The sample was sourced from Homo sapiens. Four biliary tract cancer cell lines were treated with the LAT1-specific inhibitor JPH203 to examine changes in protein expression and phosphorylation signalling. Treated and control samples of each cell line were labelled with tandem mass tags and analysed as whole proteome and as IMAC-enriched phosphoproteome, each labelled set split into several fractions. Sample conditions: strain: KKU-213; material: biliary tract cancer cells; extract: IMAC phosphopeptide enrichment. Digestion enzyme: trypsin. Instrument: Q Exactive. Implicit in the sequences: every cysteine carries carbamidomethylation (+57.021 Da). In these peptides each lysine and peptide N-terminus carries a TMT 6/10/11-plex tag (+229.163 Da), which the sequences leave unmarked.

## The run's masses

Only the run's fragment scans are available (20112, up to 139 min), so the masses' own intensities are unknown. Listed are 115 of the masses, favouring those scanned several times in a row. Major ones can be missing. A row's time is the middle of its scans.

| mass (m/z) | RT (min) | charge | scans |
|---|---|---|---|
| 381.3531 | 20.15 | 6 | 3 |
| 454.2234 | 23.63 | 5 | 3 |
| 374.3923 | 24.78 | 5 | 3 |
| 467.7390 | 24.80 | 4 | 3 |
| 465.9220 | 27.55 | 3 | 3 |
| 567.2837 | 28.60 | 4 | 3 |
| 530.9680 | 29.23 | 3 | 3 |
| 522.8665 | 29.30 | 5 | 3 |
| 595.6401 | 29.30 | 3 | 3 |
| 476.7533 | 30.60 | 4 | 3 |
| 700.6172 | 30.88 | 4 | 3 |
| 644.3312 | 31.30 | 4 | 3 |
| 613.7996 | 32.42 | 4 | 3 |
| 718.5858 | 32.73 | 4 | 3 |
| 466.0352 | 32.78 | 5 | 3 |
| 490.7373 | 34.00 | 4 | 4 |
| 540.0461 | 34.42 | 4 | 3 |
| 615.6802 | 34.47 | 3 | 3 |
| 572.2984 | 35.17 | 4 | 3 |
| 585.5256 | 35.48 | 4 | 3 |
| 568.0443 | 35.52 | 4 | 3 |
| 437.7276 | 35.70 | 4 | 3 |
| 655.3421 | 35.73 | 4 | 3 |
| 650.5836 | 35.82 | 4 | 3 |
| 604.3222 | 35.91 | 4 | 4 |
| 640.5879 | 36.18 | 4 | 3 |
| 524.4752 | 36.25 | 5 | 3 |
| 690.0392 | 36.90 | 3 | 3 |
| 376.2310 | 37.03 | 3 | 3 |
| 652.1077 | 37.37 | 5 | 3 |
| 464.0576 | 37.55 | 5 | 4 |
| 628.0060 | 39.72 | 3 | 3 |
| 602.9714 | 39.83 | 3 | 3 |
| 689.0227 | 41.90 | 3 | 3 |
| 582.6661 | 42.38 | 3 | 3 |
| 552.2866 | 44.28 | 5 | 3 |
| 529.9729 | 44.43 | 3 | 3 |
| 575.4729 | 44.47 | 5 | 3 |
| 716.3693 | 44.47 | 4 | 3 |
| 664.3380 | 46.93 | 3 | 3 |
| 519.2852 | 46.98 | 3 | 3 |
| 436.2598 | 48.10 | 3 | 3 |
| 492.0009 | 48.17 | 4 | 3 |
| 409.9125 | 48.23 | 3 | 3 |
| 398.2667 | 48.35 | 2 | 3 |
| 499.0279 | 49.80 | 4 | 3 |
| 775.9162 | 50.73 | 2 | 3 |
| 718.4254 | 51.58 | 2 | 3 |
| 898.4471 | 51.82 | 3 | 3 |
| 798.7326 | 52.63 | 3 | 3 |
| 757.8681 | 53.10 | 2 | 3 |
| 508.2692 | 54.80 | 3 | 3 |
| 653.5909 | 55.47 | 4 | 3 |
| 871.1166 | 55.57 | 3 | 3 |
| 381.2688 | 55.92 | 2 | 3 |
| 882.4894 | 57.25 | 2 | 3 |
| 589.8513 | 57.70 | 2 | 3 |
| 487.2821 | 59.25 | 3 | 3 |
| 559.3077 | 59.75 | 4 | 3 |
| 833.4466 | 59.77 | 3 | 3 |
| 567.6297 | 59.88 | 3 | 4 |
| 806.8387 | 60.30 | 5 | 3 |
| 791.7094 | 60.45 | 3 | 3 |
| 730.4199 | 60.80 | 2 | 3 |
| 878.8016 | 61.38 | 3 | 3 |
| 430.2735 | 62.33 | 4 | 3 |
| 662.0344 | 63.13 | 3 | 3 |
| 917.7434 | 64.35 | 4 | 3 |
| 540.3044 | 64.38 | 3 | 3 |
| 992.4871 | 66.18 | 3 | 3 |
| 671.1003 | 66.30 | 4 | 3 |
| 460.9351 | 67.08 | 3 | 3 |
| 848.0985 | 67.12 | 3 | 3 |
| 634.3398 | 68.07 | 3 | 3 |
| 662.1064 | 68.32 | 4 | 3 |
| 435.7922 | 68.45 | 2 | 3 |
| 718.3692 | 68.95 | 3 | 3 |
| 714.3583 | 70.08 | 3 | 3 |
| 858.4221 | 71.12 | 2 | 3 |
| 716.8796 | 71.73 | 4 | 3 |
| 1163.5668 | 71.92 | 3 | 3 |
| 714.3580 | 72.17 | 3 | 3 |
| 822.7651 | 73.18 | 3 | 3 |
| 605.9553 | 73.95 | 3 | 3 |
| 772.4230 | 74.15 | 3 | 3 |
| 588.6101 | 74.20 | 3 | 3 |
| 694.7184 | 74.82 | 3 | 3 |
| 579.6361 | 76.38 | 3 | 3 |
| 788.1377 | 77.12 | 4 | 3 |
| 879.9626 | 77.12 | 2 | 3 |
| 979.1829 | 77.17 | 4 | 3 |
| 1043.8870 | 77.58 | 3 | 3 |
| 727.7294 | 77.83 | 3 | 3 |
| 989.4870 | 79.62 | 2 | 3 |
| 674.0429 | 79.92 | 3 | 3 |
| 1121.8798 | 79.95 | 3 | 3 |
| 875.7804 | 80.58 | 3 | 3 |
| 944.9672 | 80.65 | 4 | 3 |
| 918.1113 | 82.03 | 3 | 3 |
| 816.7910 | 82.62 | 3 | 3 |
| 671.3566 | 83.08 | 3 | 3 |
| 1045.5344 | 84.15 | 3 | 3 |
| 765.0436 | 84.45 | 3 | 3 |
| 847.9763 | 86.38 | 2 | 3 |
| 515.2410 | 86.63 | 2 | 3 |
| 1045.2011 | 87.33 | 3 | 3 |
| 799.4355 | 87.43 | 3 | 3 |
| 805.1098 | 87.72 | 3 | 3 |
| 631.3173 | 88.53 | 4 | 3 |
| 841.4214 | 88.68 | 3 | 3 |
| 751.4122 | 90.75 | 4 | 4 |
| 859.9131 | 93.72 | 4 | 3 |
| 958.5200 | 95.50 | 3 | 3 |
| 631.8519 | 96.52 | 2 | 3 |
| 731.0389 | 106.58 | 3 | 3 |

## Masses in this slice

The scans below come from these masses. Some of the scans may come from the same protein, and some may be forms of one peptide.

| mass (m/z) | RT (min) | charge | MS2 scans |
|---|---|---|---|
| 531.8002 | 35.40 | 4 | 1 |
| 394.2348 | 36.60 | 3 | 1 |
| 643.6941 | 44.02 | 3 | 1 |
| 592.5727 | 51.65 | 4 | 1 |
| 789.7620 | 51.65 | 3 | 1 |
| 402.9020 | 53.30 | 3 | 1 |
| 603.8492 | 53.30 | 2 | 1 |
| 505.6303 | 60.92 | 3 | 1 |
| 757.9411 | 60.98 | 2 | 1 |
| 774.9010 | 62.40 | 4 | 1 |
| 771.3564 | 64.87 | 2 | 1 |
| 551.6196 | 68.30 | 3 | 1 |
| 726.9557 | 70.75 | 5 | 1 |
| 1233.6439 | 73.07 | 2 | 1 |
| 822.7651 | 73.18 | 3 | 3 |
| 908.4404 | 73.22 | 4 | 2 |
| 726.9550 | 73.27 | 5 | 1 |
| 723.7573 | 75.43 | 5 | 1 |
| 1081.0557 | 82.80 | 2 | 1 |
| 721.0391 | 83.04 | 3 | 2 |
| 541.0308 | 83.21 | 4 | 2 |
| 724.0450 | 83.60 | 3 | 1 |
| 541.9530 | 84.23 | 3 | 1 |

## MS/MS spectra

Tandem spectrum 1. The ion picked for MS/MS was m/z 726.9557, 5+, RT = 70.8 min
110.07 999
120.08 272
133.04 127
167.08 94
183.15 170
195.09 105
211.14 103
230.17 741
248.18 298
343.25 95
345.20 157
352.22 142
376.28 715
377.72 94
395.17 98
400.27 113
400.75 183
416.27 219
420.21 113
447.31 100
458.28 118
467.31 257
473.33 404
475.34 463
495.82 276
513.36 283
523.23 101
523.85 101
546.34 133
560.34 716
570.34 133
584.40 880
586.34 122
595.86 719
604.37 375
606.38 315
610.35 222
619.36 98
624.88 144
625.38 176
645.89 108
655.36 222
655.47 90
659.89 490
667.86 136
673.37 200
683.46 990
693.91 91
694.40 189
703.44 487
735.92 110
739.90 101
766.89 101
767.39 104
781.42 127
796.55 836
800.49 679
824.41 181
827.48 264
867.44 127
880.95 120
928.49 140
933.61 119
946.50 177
Call: LGLAVIHGEAQCTELDM[+15.9949]DDGRHS[+79.9663]PPMVK (confidence 0.95)
From: Phosphoribosyl pyrophosphate synthase-associated protein 1 (PRPSAP1, Q14558)
Ions assigned:
m/z 110.07: immonium H
m/z 683.46: b5
m/z 584.40: b4
m/z 796.55: b6
m/z 230.17: cleaved tag
m/z 595.86: b10^2
m/z 560.34: b9^2
m/z 376.28: y1
m/z 800.49: y5
m/z 659.89: b11^2
m/z 703.44: y4
m/z 475.34: y2
m/z 606.38: y3
m/z 513.36: b3
m/z 495.82: b8^2
m/z 467.31: b7^2
m/z 610.35: y9-98^2
m/z 400.75: y5^2
m/z 352.22: y4^2
m/z 667.86: y10-98^2
m/z 781.42: b13-18^2
m/z 133.04: immonium C(cam)
m/z 933.61: b7
m/z 400.27: b2
m/z 195.09: int(HG)
m/z 739.90: b12^2
m/z 395.17: int(HGEA)
m/z 343.25: b1
m/z 655.47: a5

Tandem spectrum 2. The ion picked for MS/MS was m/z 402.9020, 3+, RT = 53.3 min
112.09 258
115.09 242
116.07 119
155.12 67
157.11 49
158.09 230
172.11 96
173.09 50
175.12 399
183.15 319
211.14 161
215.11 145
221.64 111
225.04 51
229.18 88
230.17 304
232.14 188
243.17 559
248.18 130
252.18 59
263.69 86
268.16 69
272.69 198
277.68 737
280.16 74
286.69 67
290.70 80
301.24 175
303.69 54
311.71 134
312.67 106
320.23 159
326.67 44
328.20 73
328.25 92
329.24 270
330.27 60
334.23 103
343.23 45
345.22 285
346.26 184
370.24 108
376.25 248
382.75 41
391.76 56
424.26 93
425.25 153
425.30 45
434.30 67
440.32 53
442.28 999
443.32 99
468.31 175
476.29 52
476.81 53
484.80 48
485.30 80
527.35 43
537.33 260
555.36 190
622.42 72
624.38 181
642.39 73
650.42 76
Call: VRS[+79.9663]LPLGR (confidence 0.99)
From: Innate immunity activator protein (INAVA, Q3KP66)
Ions assigned:
m/z 442.28: y4
m/z 277.68: b3-98^2
m/z 243.17: b2^2
m/z 175.12: y1
m/z 183.15: int(LP-28)
m/z 230.17: cleaved tag
m/z 345.22: y3
m/z 329.24: b1
m/z 112.09: immonium R-17
m/z 158.09: y1-17
m/z 555.36: y5
m/z 232.14: y2
m/z 624.38: y6-98
m/z 301.24: a1
m/z 468.31: b2-17
m/z 211.14: int(LP)
m/z 425.25: y4-17
m/z 215.11: y2-17
m/z 221.64: y4^2
m/z 370.24: parent-98^3
m/z 334.23: b4-98^2
m/z 424.26: y4-18
m/z 328.20: y3-17
m/z 268.16: int(PLG)
m/z 157.11: y1-18
m/z 326.67: b3^2
m/z 382.75: b5-98^2

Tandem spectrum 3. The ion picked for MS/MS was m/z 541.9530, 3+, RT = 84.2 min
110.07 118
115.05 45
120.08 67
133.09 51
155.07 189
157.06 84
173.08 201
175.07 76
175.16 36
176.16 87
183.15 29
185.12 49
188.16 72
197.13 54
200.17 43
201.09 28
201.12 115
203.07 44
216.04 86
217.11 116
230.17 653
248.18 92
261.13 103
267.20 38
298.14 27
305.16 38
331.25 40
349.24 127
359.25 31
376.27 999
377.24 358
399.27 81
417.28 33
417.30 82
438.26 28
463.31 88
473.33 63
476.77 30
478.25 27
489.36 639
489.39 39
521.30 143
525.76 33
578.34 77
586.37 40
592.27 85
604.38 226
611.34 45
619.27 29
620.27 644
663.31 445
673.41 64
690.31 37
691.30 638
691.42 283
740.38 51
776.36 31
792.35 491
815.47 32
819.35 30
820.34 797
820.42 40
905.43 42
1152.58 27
Call: FY[+79.9663]AELSDLK (confidence 0.99)
From: EH domain-binding protein 1 (EHBP1, Q8NDI1)
Ions assigned:
m/z 376.27: y1
m/z 820.34: b4
m/z 230.17: cleaved tag
m/z 620.27: b2
m/z 489.36: y2
m/z 691.30: b3
m/z 792.35: a4
m/z 663.31: a3
m/z 377.24: b1
m/z 691.42: y4
m/z 604.38: y3
m/z 349.24: a1
m/z 201.12: int(LS)
m/z 216.04: immonium Y(ph)
m/z 592.27: a2
m/z 175.07: int(SD-28)
m/z 120.08: immonium F
m/z 673.41: y4-18
m/z 203.07: int(SD)
m/z 586.37: y3-18
m/z 359.25: y1-17
m/z 201.09: int(AE)

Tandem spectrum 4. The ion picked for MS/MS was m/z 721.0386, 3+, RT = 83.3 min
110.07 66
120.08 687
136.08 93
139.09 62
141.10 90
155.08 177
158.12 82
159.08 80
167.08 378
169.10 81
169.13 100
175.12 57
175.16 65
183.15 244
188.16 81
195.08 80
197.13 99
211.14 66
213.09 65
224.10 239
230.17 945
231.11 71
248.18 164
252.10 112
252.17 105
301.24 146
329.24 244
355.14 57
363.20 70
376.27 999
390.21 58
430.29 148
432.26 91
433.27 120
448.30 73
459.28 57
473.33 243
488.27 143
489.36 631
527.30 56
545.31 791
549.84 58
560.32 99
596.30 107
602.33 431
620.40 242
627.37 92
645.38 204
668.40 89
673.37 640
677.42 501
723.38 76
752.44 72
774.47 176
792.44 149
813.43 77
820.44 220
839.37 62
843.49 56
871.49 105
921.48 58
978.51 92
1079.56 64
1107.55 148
Call: VTN[+0.9840]GAFT[+79.9663]GEISPGMIK (confidence 0.85)
From: Triosephosphate isomerase (TPI1, P60174)
Ions assigned:
m/z 376.27: y1
m/z 230.17: cleaved tag
m/z 545.31: b3
m/z 120.08: immonium F
m/z 673.37: b5
m/z 489.36: y2
m/z 677.42: y4
m/z 602.33: b4
m/z 329.24: b1
m/z 620.40: y3
m/z 820.44: b6
m/z 645.38: a5
m/z 155.08: int(PG)
m/z 774.47: y5
m/z 792.44: a6
m/z 430.29: b2
m/z 301.24: a1
m/z 527.30: b3-18
m/z 843.49: y6-18

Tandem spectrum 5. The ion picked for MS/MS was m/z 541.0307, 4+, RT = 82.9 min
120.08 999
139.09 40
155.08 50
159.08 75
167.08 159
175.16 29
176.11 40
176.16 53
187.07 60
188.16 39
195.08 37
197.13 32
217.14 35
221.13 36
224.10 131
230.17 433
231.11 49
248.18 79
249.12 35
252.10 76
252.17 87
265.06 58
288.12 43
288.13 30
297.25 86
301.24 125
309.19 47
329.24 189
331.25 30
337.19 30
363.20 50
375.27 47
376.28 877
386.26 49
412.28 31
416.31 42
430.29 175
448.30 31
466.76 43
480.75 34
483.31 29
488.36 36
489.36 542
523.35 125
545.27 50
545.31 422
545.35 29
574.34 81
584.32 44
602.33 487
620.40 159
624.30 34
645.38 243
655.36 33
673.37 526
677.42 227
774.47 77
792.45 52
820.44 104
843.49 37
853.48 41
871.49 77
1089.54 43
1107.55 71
Same neutral mass as scan 4, in a different charge state and at about the same time. Shared peaks include that scan's b4, b5, b6, y1, y2, y3, y4 and y5.
Call: VTN[+0.9840]GAFT[+79.9663]GEISPGMIK (confidence 0.90)
From: Triosephosphate isomerase (TPI1, P60174)
Ions assigned:
m/z 120.08: immonium F
m/z 376.28: y1
m/z 489.36: y2
m/z 673.37: b5
m/z 602.33: b4
m/z 230.17: cleaved tag
m/z 545.31: b3
m/z 645.38: a5
m/z 677.42: y4
m/z 329.24: b1
m/z 430.29: b2
m/z 620.40: y3
m/z 301.24: a1
m/z 820.44: b6
m/z 574.34: a4
m/z 774.47: y5
m/z 159.08: int(GE-28)
m/z 187.07: int(GE)
m/z 792.45: a6
m/z 155.08: int(PG)
m/z 584.32: b4-18
m/z 1089.54: b9-98
m/z 843.49: y6-18
m/z 655.36: b5-18
m/z 412.28: b2-18

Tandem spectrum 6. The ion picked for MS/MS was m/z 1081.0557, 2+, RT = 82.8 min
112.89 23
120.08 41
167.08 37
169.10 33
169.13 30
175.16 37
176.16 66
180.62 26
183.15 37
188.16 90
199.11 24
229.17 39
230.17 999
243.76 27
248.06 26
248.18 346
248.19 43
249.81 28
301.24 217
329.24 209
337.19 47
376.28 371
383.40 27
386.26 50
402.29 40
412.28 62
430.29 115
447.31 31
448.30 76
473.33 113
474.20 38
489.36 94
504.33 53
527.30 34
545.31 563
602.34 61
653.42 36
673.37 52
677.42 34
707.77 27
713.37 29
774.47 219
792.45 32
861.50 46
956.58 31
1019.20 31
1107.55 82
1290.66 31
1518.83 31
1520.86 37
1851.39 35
The same neutral mass as scan 4, at another charge. Recurring here: that scan's b2, b3, b4, b5, y1, y2, y4 and y5.
Call: VTN[+0.9840]GAFT[+79.9663]GEISPGMIK (confidence 0.90)
From: Triosephosphate isomerase (TPI1, P60174)
Ions assigned:
m/z 230.17: cleaved tag
m/z 545.31: b3
m/z 376.28: y1
m/z 774.47: y5
m/z 301.24: a1
m/z 329.24: b1
m/z 430.29: b2
m/z 489.36: y2
m/z 412.28: b2-18
m/z 602.34: b4
m/z 673.37: b5
m/z 861.50: y6
m/z 120.08: immonium F
m/z 402.29: a2
m/z 527.30: b3-18
m/z 677.42: y4
m/z 1518.83: y13-98
m/z 956.58: y7-18

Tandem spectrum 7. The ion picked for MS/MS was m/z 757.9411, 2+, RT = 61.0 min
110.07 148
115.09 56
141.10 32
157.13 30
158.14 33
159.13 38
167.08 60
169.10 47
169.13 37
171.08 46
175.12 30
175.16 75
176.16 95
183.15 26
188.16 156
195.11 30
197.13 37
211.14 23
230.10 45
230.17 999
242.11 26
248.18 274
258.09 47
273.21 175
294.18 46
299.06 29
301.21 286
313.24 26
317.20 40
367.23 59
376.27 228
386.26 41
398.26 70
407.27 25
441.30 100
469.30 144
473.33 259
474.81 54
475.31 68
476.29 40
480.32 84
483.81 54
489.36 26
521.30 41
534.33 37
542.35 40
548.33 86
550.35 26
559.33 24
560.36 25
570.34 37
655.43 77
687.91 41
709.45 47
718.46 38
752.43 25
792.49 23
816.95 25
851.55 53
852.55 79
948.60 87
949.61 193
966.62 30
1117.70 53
Call: APAPPVLS[+79.9663]PK (confidence 0.99)
From: EH domain-binding protein 1 (EHBP1, Q8NDI1)
Ions assigned:
m/z 230.17: cleaved tag
m/z 301.21: b1
m/z 473.33: y2
m/z 376.27: y1
m/z 273.21: a1
m/z 469.30: b3
m/z 441.30: a3
m/z 948.60: y7-98
m/z 655.43: y4-98
m/z 398.26: b2
m/z 474.81: y7-98^2
m/z 851.55: y6-98
m/z 294.18: int(PPV)
m/z 542.35: y3-98
m/z 407.27: int(PPVL)

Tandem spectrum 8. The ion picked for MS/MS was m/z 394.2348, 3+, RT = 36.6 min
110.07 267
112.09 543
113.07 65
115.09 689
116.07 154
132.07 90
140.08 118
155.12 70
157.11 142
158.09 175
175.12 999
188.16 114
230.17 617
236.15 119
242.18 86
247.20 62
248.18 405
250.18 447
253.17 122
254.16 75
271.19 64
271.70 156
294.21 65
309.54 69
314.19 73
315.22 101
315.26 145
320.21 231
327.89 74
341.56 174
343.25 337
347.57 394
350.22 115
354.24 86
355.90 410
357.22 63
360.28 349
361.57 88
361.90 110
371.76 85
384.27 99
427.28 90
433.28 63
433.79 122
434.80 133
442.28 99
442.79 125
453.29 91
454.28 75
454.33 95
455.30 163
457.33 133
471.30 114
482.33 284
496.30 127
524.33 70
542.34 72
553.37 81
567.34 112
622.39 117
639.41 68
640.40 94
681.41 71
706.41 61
Call: LRAS[+79.9663]IRR (confidence 0.98)
From: Isoform J of Kinesin light chain 1 (KLC1, Q07866-4) (or a close relative)
Ions assigned:
m/z 175.12: y1
m/z 230.17: cleaved tag
m/z 112.09: immonium R-17
m/z 250.18: b2^2
m/z 343.25: b1
m/z 482.33: b2-17
m/z 320.21: b4-98^2
m/z 158.09: y1-17
m/z 315.26: a1
m/z 157.11: y1-18
m/z 427.28: y3-17
m/z 361.57: parent-98^3
m/z 553.37: b3-17
m/z 314.19: y2-17
m/z 639.41: b4-98

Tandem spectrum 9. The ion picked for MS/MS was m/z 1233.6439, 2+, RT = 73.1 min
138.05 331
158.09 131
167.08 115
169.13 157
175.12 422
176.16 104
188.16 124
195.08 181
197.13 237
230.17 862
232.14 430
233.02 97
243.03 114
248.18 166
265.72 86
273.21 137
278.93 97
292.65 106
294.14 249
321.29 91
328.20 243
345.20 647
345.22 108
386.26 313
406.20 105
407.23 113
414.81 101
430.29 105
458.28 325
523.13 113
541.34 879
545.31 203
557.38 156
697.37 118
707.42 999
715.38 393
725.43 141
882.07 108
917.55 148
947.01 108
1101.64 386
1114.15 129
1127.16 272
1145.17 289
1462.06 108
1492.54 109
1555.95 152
Call: DLSTS[+79.9663]PKPSPIPS[+79.9663]PVLGR (confidence 0.85) or DLST[+79.9663]SPKPSPIPS[+79.9663]PVLGR (confidence 0.10)
From: EH domain-binding protein 1 (EHBP1, Q8NDI1)
Ions assigned, taking the likeliest candidate:
m/z 707.42: y7-98
m/z 541.34: y5
m/z 230.17: cleaved tag
m/z 345.20: b1
m/z 232.14: y2
m/z 175.12: y1
m/z 715.38: b5-98
m/z 1101.64: y11-98
m/z 458.28: b2
m/z 328.20: y3-17
m/z 197.13: int(PV)
m/z 545.31: b3
m/z 169.13: int(PV-28)
m/z 1555.95: y13-98
m/z 917.55: y9-98
m/z 158.09: y1-17
m/z 345.22: y3
m/z 430.29: a2

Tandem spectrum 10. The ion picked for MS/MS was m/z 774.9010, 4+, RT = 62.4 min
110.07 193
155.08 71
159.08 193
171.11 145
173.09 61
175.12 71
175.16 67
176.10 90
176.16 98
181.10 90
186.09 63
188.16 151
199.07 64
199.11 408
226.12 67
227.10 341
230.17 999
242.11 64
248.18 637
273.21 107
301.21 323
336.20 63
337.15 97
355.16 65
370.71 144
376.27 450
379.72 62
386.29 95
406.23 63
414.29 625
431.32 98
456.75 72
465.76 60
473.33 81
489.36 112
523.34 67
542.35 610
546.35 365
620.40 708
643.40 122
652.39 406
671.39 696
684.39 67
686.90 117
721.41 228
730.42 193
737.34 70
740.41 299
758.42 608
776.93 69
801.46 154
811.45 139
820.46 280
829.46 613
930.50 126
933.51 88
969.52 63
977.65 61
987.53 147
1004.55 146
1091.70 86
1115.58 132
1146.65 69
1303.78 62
Call: ALQESATGQPEPTSS[+79.9663]PDNKPFK (confidence 0.95)
From: Zinc finger homeobox protein 3 (ZFHX3, Q15911)
Ions assigned:
m/z 230.17: cleaved tag
m/z 620.40: y3
m/z 671.39: b4
m/z 414.29: b2
m/z 829.46: b6
m/z 542.35: b3
m/z 758.42: b5
m/z 376.27: y1
m/z 199.11: int(PT)
m/z 652.39: y7^2
m/z 546.35: y5^2
m/z 227.10: int(PE)
m/z 301.21: b1
m/z 740.41: b5-18
m/z 159.08: int(SA)
m/z 730.42: y9-98^2
m/z 801.46: a6
m/z 987.53: b8
m/z 171.11: int(PT-28)
m/z 811.45: b6-18
m/z 1115.58: b9
m/z 930.50: b7
m/z 643.40: a4
m/z 686.90: y8-98^2
m/z 273.21: a1
m/z 337.15: int(QPE-18)
m/z 386.29: a2
m/z 181.10: int(PT-18)
m/z 1091.70: y5
m/z 155.08: int(AT-18)
m/z 226.12: int(QP)
m/z 684.39: int(PDNK)
m/z 523.34: y2
m/z 355.16: int(QPE)
m/z 969.52: b8-18
m/z 186.09: int(GQ)
m/z 1303.78: y7
m/z 173.09: int(AT)
m/z 977.65: y4

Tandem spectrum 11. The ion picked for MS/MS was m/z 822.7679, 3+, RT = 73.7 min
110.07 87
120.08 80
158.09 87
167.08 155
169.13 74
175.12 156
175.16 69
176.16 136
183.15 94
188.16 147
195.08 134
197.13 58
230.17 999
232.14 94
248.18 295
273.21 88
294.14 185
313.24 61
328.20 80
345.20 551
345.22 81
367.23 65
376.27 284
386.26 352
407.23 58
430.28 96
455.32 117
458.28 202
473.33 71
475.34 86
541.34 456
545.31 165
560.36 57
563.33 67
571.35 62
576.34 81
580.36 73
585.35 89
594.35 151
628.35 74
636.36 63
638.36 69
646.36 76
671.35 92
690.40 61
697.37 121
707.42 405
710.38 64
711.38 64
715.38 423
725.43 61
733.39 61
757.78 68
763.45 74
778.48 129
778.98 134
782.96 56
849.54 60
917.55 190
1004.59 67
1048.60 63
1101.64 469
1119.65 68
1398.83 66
The same neutral mass as scan 9, in a different charge state. The peaks in common include that scan's b1, b2, b3, y1, y2, y3 and y5.
Call: DLSTS[+79.9663]PKPSPIPS[+79.9663]PVLGR (confidence 0.95)
From: EH domain-binding protein 1 (EHBP1, Q8NDI1)
Ions assigned:
m/z 230.17: cleaved tag
m/z 345.20: b1
m/z 1101.64: y11-98
m/z 541.34: y5
m/z 715.38: b5-98
m/z 707.42: y7-98
m/z 458.28: b2
m/z 917.55: y9-98
m/z 545.31: b3
m/z 175.12: y1
m/z 778.98: y13-98^2 iso1
m/z 778.48: y13-98^2
m/z 455.32: int(PK)
m/z 430.28: a2
m/z 232.14: y2
m/z 585.35: b7-98^2
m/z 158.09: y1-17
m/z 345.22: y3
m/z 328.20: y3-17
m/z 646.36: b4
m/z 169.13: int(PV-28)
m/z 628.35: b4-18
m/z 1004.59: y10-98
m/z 367.23: int(PVLG)
m/z 849.54: int(PKPSPI)
m/z 197.13: int(PV)

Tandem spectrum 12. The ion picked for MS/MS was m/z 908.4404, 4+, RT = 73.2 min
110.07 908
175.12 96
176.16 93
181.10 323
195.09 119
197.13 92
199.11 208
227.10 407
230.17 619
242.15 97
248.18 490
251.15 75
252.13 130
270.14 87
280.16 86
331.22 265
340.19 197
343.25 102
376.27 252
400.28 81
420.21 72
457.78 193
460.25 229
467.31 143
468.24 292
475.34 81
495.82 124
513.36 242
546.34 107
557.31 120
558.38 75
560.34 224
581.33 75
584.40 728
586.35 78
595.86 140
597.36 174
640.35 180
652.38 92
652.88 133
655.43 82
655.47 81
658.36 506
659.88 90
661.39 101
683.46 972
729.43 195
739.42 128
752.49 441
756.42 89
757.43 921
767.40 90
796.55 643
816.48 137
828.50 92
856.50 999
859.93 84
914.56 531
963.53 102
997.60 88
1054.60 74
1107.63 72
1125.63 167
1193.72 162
Same neutral mass as scan 1, in a different charge state, but 2 min later. A modification may sit on another residue here, which would move the fragments between the two sites. Shared peaks include that scan's b6, b7^2, b8^2, b9^2, b10^2, b11^2, y1 and y2.
Call: LGLAVIHGEAQCTELDMDDGRHS[+79.9663]PPM[+15.9949]VK (confidence 0.75) or LGLAVIHGEAQCT[+79.9663]ELDMDDGRHSPPM[+15.9949]VK (confidence 0.20)
From: Phosphoribosyl pyrophosphate synthase-associated protein 1 (PRPSAP1, Q14558)
Ions assigned, taking the likeliest candidate:
m/z 683.46: b5
m/z 110.07: immonium H
m/z 584.40: b4
m/z 796.55: b6
m/z 230.17: cleaved tag
m/z 752.49: y5-64
m/z 376.27: y1
m/z 513.36: b3
m/z 560.34: b9^2
m/z 467.31: b7^2
m/z 595.86: b10^2
m/z 816.48: y5
m/z 495.82: b8^2
m/z 343.25: b1
m/z 242.15: int(GLA)
m/z 659.88: b11^2
m/z 655.43: y4-64
m/z 655.47: a5
m/z 400.28: b2
m/z 475.34: y2
m/z 558.38: y3-64

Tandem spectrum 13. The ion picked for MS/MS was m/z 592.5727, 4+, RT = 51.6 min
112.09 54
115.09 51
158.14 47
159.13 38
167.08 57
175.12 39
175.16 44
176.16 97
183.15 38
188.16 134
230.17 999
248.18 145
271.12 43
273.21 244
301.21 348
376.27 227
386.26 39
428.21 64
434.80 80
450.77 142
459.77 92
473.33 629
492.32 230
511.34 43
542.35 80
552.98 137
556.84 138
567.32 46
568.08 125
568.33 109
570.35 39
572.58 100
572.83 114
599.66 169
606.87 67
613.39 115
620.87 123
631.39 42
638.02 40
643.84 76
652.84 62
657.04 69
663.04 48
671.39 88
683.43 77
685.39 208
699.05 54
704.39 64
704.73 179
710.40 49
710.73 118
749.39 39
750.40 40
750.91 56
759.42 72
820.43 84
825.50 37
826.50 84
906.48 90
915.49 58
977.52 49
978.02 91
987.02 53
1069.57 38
Call: APLKDEQEMRAS[+79.9663]PK (confidence 0.99)
From: E3 ubiquitin-protein ligase MYCBP2 (MYCBP2, O75592)
Ions assigned:
m/z 230.17: cleaved tag
m/z 473.33: y2
m/z 301.21: b1
m/z 273.21: a1
m/z 492.32: b5^2
m/z 376.27: y1
m/z 685.39: b8^2
m/z 450.77: y6-98^2
m/z 556.84: b6^2
m/z 552.98: b10^3
m/z 568.08: parent-98^4
m/z 620.87: b7^2
m/z 613.39: y4-98
m/z 568.33: parent-98^4 iso1
m/z 434.80: b4^2
m/z 542.35: y3-98
m/z 683.43: int(PLKD)
m/z 643.84: y9-98^2
m/z 750.91: b9^2
m/z 112.09: immonium R-17
m/z 511.34: b3

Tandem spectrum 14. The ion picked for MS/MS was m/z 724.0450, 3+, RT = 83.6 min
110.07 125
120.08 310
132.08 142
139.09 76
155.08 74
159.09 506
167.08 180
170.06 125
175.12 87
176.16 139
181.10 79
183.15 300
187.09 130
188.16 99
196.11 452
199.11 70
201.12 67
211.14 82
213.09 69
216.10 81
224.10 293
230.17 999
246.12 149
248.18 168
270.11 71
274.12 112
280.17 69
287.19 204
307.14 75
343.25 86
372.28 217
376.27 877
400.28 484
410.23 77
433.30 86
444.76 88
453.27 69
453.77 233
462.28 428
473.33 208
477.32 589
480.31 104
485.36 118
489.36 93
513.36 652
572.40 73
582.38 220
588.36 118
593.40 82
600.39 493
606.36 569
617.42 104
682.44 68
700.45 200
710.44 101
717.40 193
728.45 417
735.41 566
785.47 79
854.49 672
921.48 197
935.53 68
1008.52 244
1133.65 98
Call: GLLSQGS[+79.9663]PLSWEETK (confidence 0.99)
From: Glutamate--cysteine ligase catalytic subunit (GCLC, P48506)
Ions assigned:
m/z 230.17: cleaved tag
m/z 376.27: y1
m/z 854.49: b7-98
m/z 513.36: b3
m/z 477.32: y2
m/z 606.36: y3
m/z 735.41: y4
m/z 159.09: immonium W
m/z 600.39: b4
m/z 400.28: b2
m/z 728.45: b5
m/z 183.15: int(PL-28)
m/z 1008.52: y6
m/z 582.38: b4-18
m/z 372.28: a2
m/z 287.19: b1
m/z 700.45: a5
m/z 921.48: y5
m/z 717.40: y4-18
m/z 246.12: int(SW-28)
m/z 485.36: a3
m/z 588.36: y3-18
m/z 274.12: int(SW)
m/z 710.44: b5-18
m/z 211.14: int(PL)
m/z 785.47: b6
m/z 572.40: a4
m/z 201.12: int(LS)

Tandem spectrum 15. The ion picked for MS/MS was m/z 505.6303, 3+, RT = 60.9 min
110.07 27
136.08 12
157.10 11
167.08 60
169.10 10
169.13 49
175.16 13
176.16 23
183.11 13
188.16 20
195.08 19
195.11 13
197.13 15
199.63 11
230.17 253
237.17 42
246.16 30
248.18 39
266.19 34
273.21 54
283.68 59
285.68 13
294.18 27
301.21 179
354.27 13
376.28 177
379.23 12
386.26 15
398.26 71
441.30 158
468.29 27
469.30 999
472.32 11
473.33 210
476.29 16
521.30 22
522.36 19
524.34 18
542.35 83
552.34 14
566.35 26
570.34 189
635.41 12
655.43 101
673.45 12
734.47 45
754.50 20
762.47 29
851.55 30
The same neutral mass as scan 7, at another charge and at about the same time. The peaks in common include that scan's b1, b2, b3, y1 and y2.
Call: APAPPVLS[+79.9663]PK (confidence 0.99)
From: EH domain-binding protein 1 (EHBP1, Q8NDI1)
Ions assigned:
m/z 469.30: b3
m/z 230.17: cleaved tag
m/z 473.33: y2
m/z 301.21: b1
m/z 376.28: y1
m/z 441.30: a3
m/z 655.43: y4-98
m/z 542.35: y3-98
m/z 398.26: b2
m/z 273.21: a1
m/z 169.13: int(PV-28)
m/z 734.47: a6
m/z 237.17: y2^2
m/z 851.55: y6-98
m/z 762.47: b6
m/z 294.18: int(PPV)
m/z 566.35: b4
m/z 754.50: y5-98
m/z 197.13: int(PV)
m/z 195.11: int(PP)
m/z 169.10: int(PA)

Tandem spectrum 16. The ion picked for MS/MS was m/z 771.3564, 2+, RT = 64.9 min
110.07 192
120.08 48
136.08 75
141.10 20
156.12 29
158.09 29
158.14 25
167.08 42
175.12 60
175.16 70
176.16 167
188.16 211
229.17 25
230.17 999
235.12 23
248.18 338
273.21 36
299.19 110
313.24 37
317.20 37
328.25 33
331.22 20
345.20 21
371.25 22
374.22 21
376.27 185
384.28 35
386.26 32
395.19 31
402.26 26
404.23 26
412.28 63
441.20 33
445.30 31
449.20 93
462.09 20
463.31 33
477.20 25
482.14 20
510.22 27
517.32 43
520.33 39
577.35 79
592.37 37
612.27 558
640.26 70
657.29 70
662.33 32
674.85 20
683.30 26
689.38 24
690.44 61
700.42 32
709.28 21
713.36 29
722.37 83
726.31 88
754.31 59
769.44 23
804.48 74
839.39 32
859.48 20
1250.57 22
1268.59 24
Call: no reliable match

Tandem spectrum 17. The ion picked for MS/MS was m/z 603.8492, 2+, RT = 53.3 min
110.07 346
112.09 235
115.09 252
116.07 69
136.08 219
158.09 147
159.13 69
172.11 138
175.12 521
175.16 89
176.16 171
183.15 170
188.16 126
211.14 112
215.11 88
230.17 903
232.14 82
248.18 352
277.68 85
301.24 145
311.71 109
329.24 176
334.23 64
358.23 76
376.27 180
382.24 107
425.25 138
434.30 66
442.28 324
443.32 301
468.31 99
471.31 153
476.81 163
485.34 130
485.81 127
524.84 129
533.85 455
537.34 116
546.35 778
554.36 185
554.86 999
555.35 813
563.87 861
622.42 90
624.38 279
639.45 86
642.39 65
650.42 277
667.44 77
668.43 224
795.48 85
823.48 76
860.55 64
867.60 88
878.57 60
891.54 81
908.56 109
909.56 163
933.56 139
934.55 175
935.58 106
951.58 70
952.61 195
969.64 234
Same neutral mass as scan 2, in a different charge state and at about the same time. Shared peaks include that scan's b1, y1, y2, y4 and y5.
Call: VRS[+79.9663]LPLGR (confidence 0.99)
From: Innate immunity activator protein (INAVA, Q3KP66)
Ions assigned:
m/z 554.86: parent-98^2
m/z 230.17: cleaved tag
m/z 555.35: y5
m/z 175.12: y1
m/z 442.28: y4
m/z 624.38: y6-98
m/z 112.09: immonium R-17
m/z 554.36: b3-98
m/z 329.24: b1
m/z 158.09: y1-17
m/z 301.24: a1
m/z 425.25: y4-17
m/z 485.34: b2
m/z 468.31: b2-17
m/z 215.11: y2-17
m/z 232.14: y2
m/z 667.44: b4-98
m/z 334.23: b4-98^2

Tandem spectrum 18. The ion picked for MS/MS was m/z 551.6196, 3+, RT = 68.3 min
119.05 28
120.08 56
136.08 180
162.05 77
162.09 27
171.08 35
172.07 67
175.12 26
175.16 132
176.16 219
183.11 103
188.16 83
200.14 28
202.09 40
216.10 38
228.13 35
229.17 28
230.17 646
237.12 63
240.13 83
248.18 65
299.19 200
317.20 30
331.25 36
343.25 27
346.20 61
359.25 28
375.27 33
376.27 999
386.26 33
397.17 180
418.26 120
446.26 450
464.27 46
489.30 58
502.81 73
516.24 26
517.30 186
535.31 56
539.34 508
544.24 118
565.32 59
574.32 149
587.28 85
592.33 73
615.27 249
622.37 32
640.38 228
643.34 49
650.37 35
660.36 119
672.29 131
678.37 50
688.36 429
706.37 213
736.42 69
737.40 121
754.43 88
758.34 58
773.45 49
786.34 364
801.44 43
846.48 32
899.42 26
Call: S[+79.9663]FAGNLNTYK (confidence 0.99)
From: ATP-dependent 6-phosphofructokinase, platelet type (PFKP, Q01813)
Ions assigned:
m/z 376.27: y1
m/z 230.17: cleaved tag
m/z 539.34: y2
m/z 446.26: b2-98
m/z 688.36: b5-98
m/z 786.34: b5
m/z 615.27: b3
m/z 640.38: y3
m/z 517.30: b3-98
m/z 136.08: immonium Y
m/z 397.17: b1
m/z 574.32: b4-98
m/z 672.29: b4
m/z 737.40: y4-17
m/z 544.24: b2
m/z 754.43: y4
m/z 587.28: a3
m/z 736.42: y4-18
m/z 172.07: int(GN)
m/z 758.34: a5
m/z 120.08: immonium F
m/z 801.44: b6-98
m/z 216.10: int(NT)
m/z 228.13: int(NL)
m/z 622.37: y3-18
m/z 200.14: int(NL-28)
m/z 359.25: y1-17
m/z 516.24: a2
m/z 899.42: b6

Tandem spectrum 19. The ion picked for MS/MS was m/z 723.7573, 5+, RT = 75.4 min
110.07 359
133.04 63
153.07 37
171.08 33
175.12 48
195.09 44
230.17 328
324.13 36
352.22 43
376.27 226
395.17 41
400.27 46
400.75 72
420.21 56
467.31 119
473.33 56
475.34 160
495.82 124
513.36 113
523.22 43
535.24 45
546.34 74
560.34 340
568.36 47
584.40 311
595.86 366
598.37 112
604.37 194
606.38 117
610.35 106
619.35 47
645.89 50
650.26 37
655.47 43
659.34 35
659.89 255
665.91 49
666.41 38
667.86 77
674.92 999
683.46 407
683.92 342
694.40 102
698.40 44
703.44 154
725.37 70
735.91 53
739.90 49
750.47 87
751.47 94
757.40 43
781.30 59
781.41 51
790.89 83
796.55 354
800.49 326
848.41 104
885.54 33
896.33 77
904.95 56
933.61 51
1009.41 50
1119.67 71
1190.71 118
Relative to scan 1, this peptide measures about 15.99 Da lighter. The peaks in common include scan 1's b12^2, y1, y2, y3, y4, y4^2, y5 and y5^2.
Call: LGLAVIHGEAQCTELDMDDGRHS[+79.9663]PPMVK (confidence 0.99)
From: Phosphoribosyl pyrophosphate synthase-associated protein 1 (PRPSAP1, Q14558)
Ions assigned:
m/z 683.46: b5
m/z 595.86: b10^2
m/z 110.07: immonium H
m/z 796.55: b6
m/z 560.34: b9^2
m/z 230.17: cleaved tag
m/z 800.49: y5
m/z 584.40: b4
m/z 659.89: b11^2
m/z 376.27: y1
m/z 475.34: y2
m/z 703.44: y4
m/z 495.82: b8^2
m/z 467.31: b7^2
m/z 1190.71: b10
m/z 606.38: y3
m/z 513.36: b3
m/z 610.35: y9-98^2
m/z 848.41: y13-98^2
m/z 790.89: y12-98^2
m/z 667.86: y10-98^2
m/z 400.75: y5^2
m/z 1119.67: b9
m/z 725.37: y11-98^2
m/z 133.04: immonium C(cam)
m/z 904.95: y14-98^2
m/z 933.61: b7
m/z 781.41: b13-18^2
m/z 739.90: b12^2
m/z 400.27: b2
m/z 195.09: int(HG)
m/z 352.22: y4^2
m/z 655.47: a5
m/z 395.17: int(HGEA)
m/z 324.13: int(HGE)
m/z 659.34: y9^2

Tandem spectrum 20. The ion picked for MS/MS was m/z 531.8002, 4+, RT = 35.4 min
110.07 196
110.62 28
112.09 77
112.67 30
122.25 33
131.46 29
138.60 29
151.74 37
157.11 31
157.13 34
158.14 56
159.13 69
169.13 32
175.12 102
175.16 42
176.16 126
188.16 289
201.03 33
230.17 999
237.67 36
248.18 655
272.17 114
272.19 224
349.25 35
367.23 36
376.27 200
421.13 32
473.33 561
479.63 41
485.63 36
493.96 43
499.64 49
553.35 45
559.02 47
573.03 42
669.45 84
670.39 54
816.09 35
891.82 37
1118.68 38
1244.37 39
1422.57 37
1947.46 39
Call: not identified

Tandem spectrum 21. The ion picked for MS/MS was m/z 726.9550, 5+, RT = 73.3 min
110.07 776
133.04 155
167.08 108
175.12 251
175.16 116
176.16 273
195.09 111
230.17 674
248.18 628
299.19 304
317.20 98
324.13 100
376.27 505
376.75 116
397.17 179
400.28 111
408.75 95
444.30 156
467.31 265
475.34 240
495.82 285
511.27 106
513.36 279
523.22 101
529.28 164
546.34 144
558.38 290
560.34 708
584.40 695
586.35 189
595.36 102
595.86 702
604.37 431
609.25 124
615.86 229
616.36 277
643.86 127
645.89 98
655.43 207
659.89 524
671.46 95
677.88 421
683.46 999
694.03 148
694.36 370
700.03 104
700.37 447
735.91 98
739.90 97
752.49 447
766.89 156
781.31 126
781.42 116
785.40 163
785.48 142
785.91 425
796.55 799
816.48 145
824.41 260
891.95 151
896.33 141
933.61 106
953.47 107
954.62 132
The same precursor as scan 1, but 3 min later. A modification may sit on another residue here, which would move the fragments between the two sites. Recurring here: that scan's b7^2, b8^2, b9^2, b10^2, b11^2, b12^2, y1 and y2.
Call: LGLAVIHGEAQCT[+79.9663]ELDMDDGRHSPPM[+15.9949]VK (confidence 0.50) or LGLAVIHGEAQCTELDMDDGRHS[+79.9663]PPM[+15.9949]VK (confidence 0.45)
From: Phosphoribosyl pyrophosphate synthase-associated protein 1 (PRPSAP1, Q14558)
Ions assigned, taking the likeliest candidate:
m/z 683.46: b5
m/z 796.55: b6
m/z 110.07: immonium H
m/z 560.34: b9^2
m/z 595.86: b10^2
m/z 584.40: b4
m/z 230.17: cleaved tag
m/z 659.89: b11^2
m/z 376.27: y1
m/z 752.49: y5-64
m/z 604.37: y3-18
m/z 558.38: y3-64
m/z 495.82: b8^2
m/z 513.36: b3
m/z 467.31: b7^2
m/z 475.34: y2
m/z 133.04: immonium C(cam)
m/z 816.48: y5
m/z 781.42: b13-98^2
m/z 376.75: y5-64^2
m/z 195.09: int(HG)
m/z 400.28: b2
m/z 933.61: b7
m/z 324.13: int(HGE)
m/z 739.90: b12^2
m/z 408.75: y5^2

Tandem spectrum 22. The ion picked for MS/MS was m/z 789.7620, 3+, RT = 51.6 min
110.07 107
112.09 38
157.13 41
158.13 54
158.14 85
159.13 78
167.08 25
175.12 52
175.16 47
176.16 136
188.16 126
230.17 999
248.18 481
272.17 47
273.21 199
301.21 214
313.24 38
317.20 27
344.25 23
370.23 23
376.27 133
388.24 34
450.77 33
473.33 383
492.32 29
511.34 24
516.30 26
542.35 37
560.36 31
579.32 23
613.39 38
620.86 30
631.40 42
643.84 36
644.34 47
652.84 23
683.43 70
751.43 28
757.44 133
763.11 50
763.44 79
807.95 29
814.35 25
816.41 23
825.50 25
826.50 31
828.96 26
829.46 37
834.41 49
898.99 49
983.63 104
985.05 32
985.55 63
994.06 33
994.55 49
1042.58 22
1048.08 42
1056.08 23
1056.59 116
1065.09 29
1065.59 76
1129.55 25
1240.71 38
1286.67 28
Same neutral mass as scan 13, in a different charge state and at about the same time. Shared peaks include scan 13's b1, b3, b5^2, y1 and y2.
Call: APLKDEQEMRAS[+79.9663]PK (confidence 0.99)
From: E3 ubiquitin-protein ligase MYCBP2 (MYCBP2, O75592)
Ions assigned:
m/z 230.17: cleaved tag
m/z 473.33: y2
m/z 301.21: b1
m/z 273.21: a1
m/z 376.27: y1
m/z 983.63: b5
m/z 683.43: int(PLKD)
m/z 985.55: y13-98^2 iso1
m/z 898.99: b12-98^2
m/z 644.34: y9-98^2 iso1
m/z 112.09: immonium R-17
m/z 613.39: y4-98
m/z 542.35: y3-98
m/z 829.46: b10^2 iso1
m/z 643.84: y9-98^2
m/z 450.77: y6-98^2
m/z 985.05: y13-98^2
m/z 492.32: b5^2
m/z 1286.67: y9-98
m/z 828.96: b10^2
m/z 511.34: b3
m/z 579.32: y8-98^2

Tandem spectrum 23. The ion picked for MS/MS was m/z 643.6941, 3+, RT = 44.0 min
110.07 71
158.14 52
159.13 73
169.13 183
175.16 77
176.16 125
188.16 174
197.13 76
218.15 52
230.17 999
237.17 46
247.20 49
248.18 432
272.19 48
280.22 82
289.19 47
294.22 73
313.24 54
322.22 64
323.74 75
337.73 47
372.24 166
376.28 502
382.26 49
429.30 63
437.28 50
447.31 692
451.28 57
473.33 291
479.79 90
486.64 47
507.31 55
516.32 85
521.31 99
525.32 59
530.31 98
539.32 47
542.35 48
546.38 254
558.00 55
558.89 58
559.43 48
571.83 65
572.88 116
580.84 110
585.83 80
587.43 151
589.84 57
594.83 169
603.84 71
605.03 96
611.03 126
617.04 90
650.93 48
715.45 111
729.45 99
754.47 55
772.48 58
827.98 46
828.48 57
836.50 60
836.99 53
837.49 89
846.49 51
Call: KSS[+79.9663]GTGTEPVAK (confidence 0.90) or KS[+79.9663]SGTGTEPVAK (confidence 0.05)
From: Aftiphilin (AFTPH, Q6ULP2)
Ions assigned, taking the likeliest candidate:
m/z 230.17: cleaved tag
m/z 447.31: y2
m/z 376.28: y1
m/z 546.38: y3
m/z 594.83: b8-98^2
m/z 372.24: b3-98^2
m/z 587.43: b1
m/z 611.03: parent-98^3
m/z 530.31: b7-98^2
m/z 479.79: b6-98^2
m/z 294.22: b1^2
m/z 322.22: y4^2
m/z 429.30: y2-18
m/z 772.48: y5
m/z 451.28: b5-98^2
m/z 754.47: y5-18
m/z 559.43: a1
m/z 337.73: b2^2

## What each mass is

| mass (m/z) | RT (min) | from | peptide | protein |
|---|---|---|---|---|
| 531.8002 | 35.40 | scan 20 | not assigned | - |
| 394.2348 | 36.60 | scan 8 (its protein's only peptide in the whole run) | LRAS[+79.9663]IRR | KLC1 (or a close relative) (rests on one peptide) |
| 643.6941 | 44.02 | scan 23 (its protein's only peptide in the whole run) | KSS[+79.9663]GTGTEPVAK (site uncertain) | AFTPH (rests on one peptide) |
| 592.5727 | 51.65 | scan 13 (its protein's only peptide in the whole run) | APLKDEQEMRAS[+79.9663]PK | MYCBP2 (rests on one peptide) |
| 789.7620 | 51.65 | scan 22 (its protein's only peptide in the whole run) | APLKDEQEMRAS[+79.9663]PK | MYCBP2 (rests on one peptide) |
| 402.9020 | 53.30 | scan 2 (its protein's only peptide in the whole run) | VRS[+79.9663]LPLGR | INAVA (rests on one peptide) |
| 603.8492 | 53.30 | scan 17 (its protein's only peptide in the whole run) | VRS[+79.9663]LPLGR | INAVA (rests on one peptide) |
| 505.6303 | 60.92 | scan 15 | APAPPVLS[+79.9663]PK | EHBP1 |
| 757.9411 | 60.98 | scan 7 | APAPPVLS[+79.9663]PK | EHBP1 |
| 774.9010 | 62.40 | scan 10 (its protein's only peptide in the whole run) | ALQESATGQPEPTSS[+79.9663]PDNKPFK | ZFHX3 (rests on one peptide) |
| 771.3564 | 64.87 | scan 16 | not assigned | - |
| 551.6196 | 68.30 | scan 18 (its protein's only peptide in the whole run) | S[+79.9663]FAGNLNTYK | PFKP (rests on one peptide) |
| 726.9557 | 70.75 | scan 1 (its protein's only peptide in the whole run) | LGLAVIHGEAQCTELDM[+15.9949]DDGRHS[+79.9663]PPMVK | PRPSAP1 (rests on one peptide) |
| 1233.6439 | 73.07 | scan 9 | DLSTS[+79.9663]PKPSPIPS[+79.9663]PVLGR (site uncertain) | EHBP1 |
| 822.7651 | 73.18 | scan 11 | DLSTS[+79.9663]PKPSPIPS[+79.9663]PVLGR | EHBP1 |
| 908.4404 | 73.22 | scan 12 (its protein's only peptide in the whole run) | LGLAVIHGEAQCTELDMDDGRHS[+79.9663]PPM[+15.9949]VK (site uncertain) | PRPSAP1 (rests on one peptide) |
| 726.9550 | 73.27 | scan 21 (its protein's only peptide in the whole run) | LGLAVIHGEAQCT[+79.9663]ELDMDDGRHSPPM[+15.9949]VK (site uncertain) | PRPSAP1 (rests on one peptide) |
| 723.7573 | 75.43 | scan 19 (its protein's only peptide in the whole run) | LGLAVIHGEAQCTELDMDDGRHS[+79.9663]PPMVK | PRPSAP1 (rests on one peptide) |
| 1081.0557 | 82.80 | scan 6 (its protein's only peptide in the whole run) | VTN[+0.9840]GAFT[+79.9663]GEISPGMIK | TPI1 (rests on one peptide) |
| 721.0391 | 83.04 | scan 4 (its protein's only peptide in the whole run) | VTN[+0.9840]GAFT[+79.9663]GEISPGMIK | TPI1 (rests on one peptide) |
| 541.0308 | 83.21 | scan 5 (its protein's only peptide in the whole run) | VTN[+0.9840]GAFT[+79.9663]GEISPGMIK | TPI1 (rests on one peptide) |
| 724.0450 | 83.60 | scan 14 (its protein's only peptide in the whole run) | GLLSQGS[+79.9663]PLSWEETK | GCLC (rests on one peptide) |
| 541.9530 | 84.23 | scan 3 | FY[+79.9663]AELSDLK | EHBP1 |

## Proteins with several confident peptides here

- Scans 3, 7, 9, 11 and 15: 3 peptides of EH domain-binding protein 1 (EHBP1, Q8NDI1). These scans cover residues 401-410, 424-441 and 584-592 of its 1231 residues.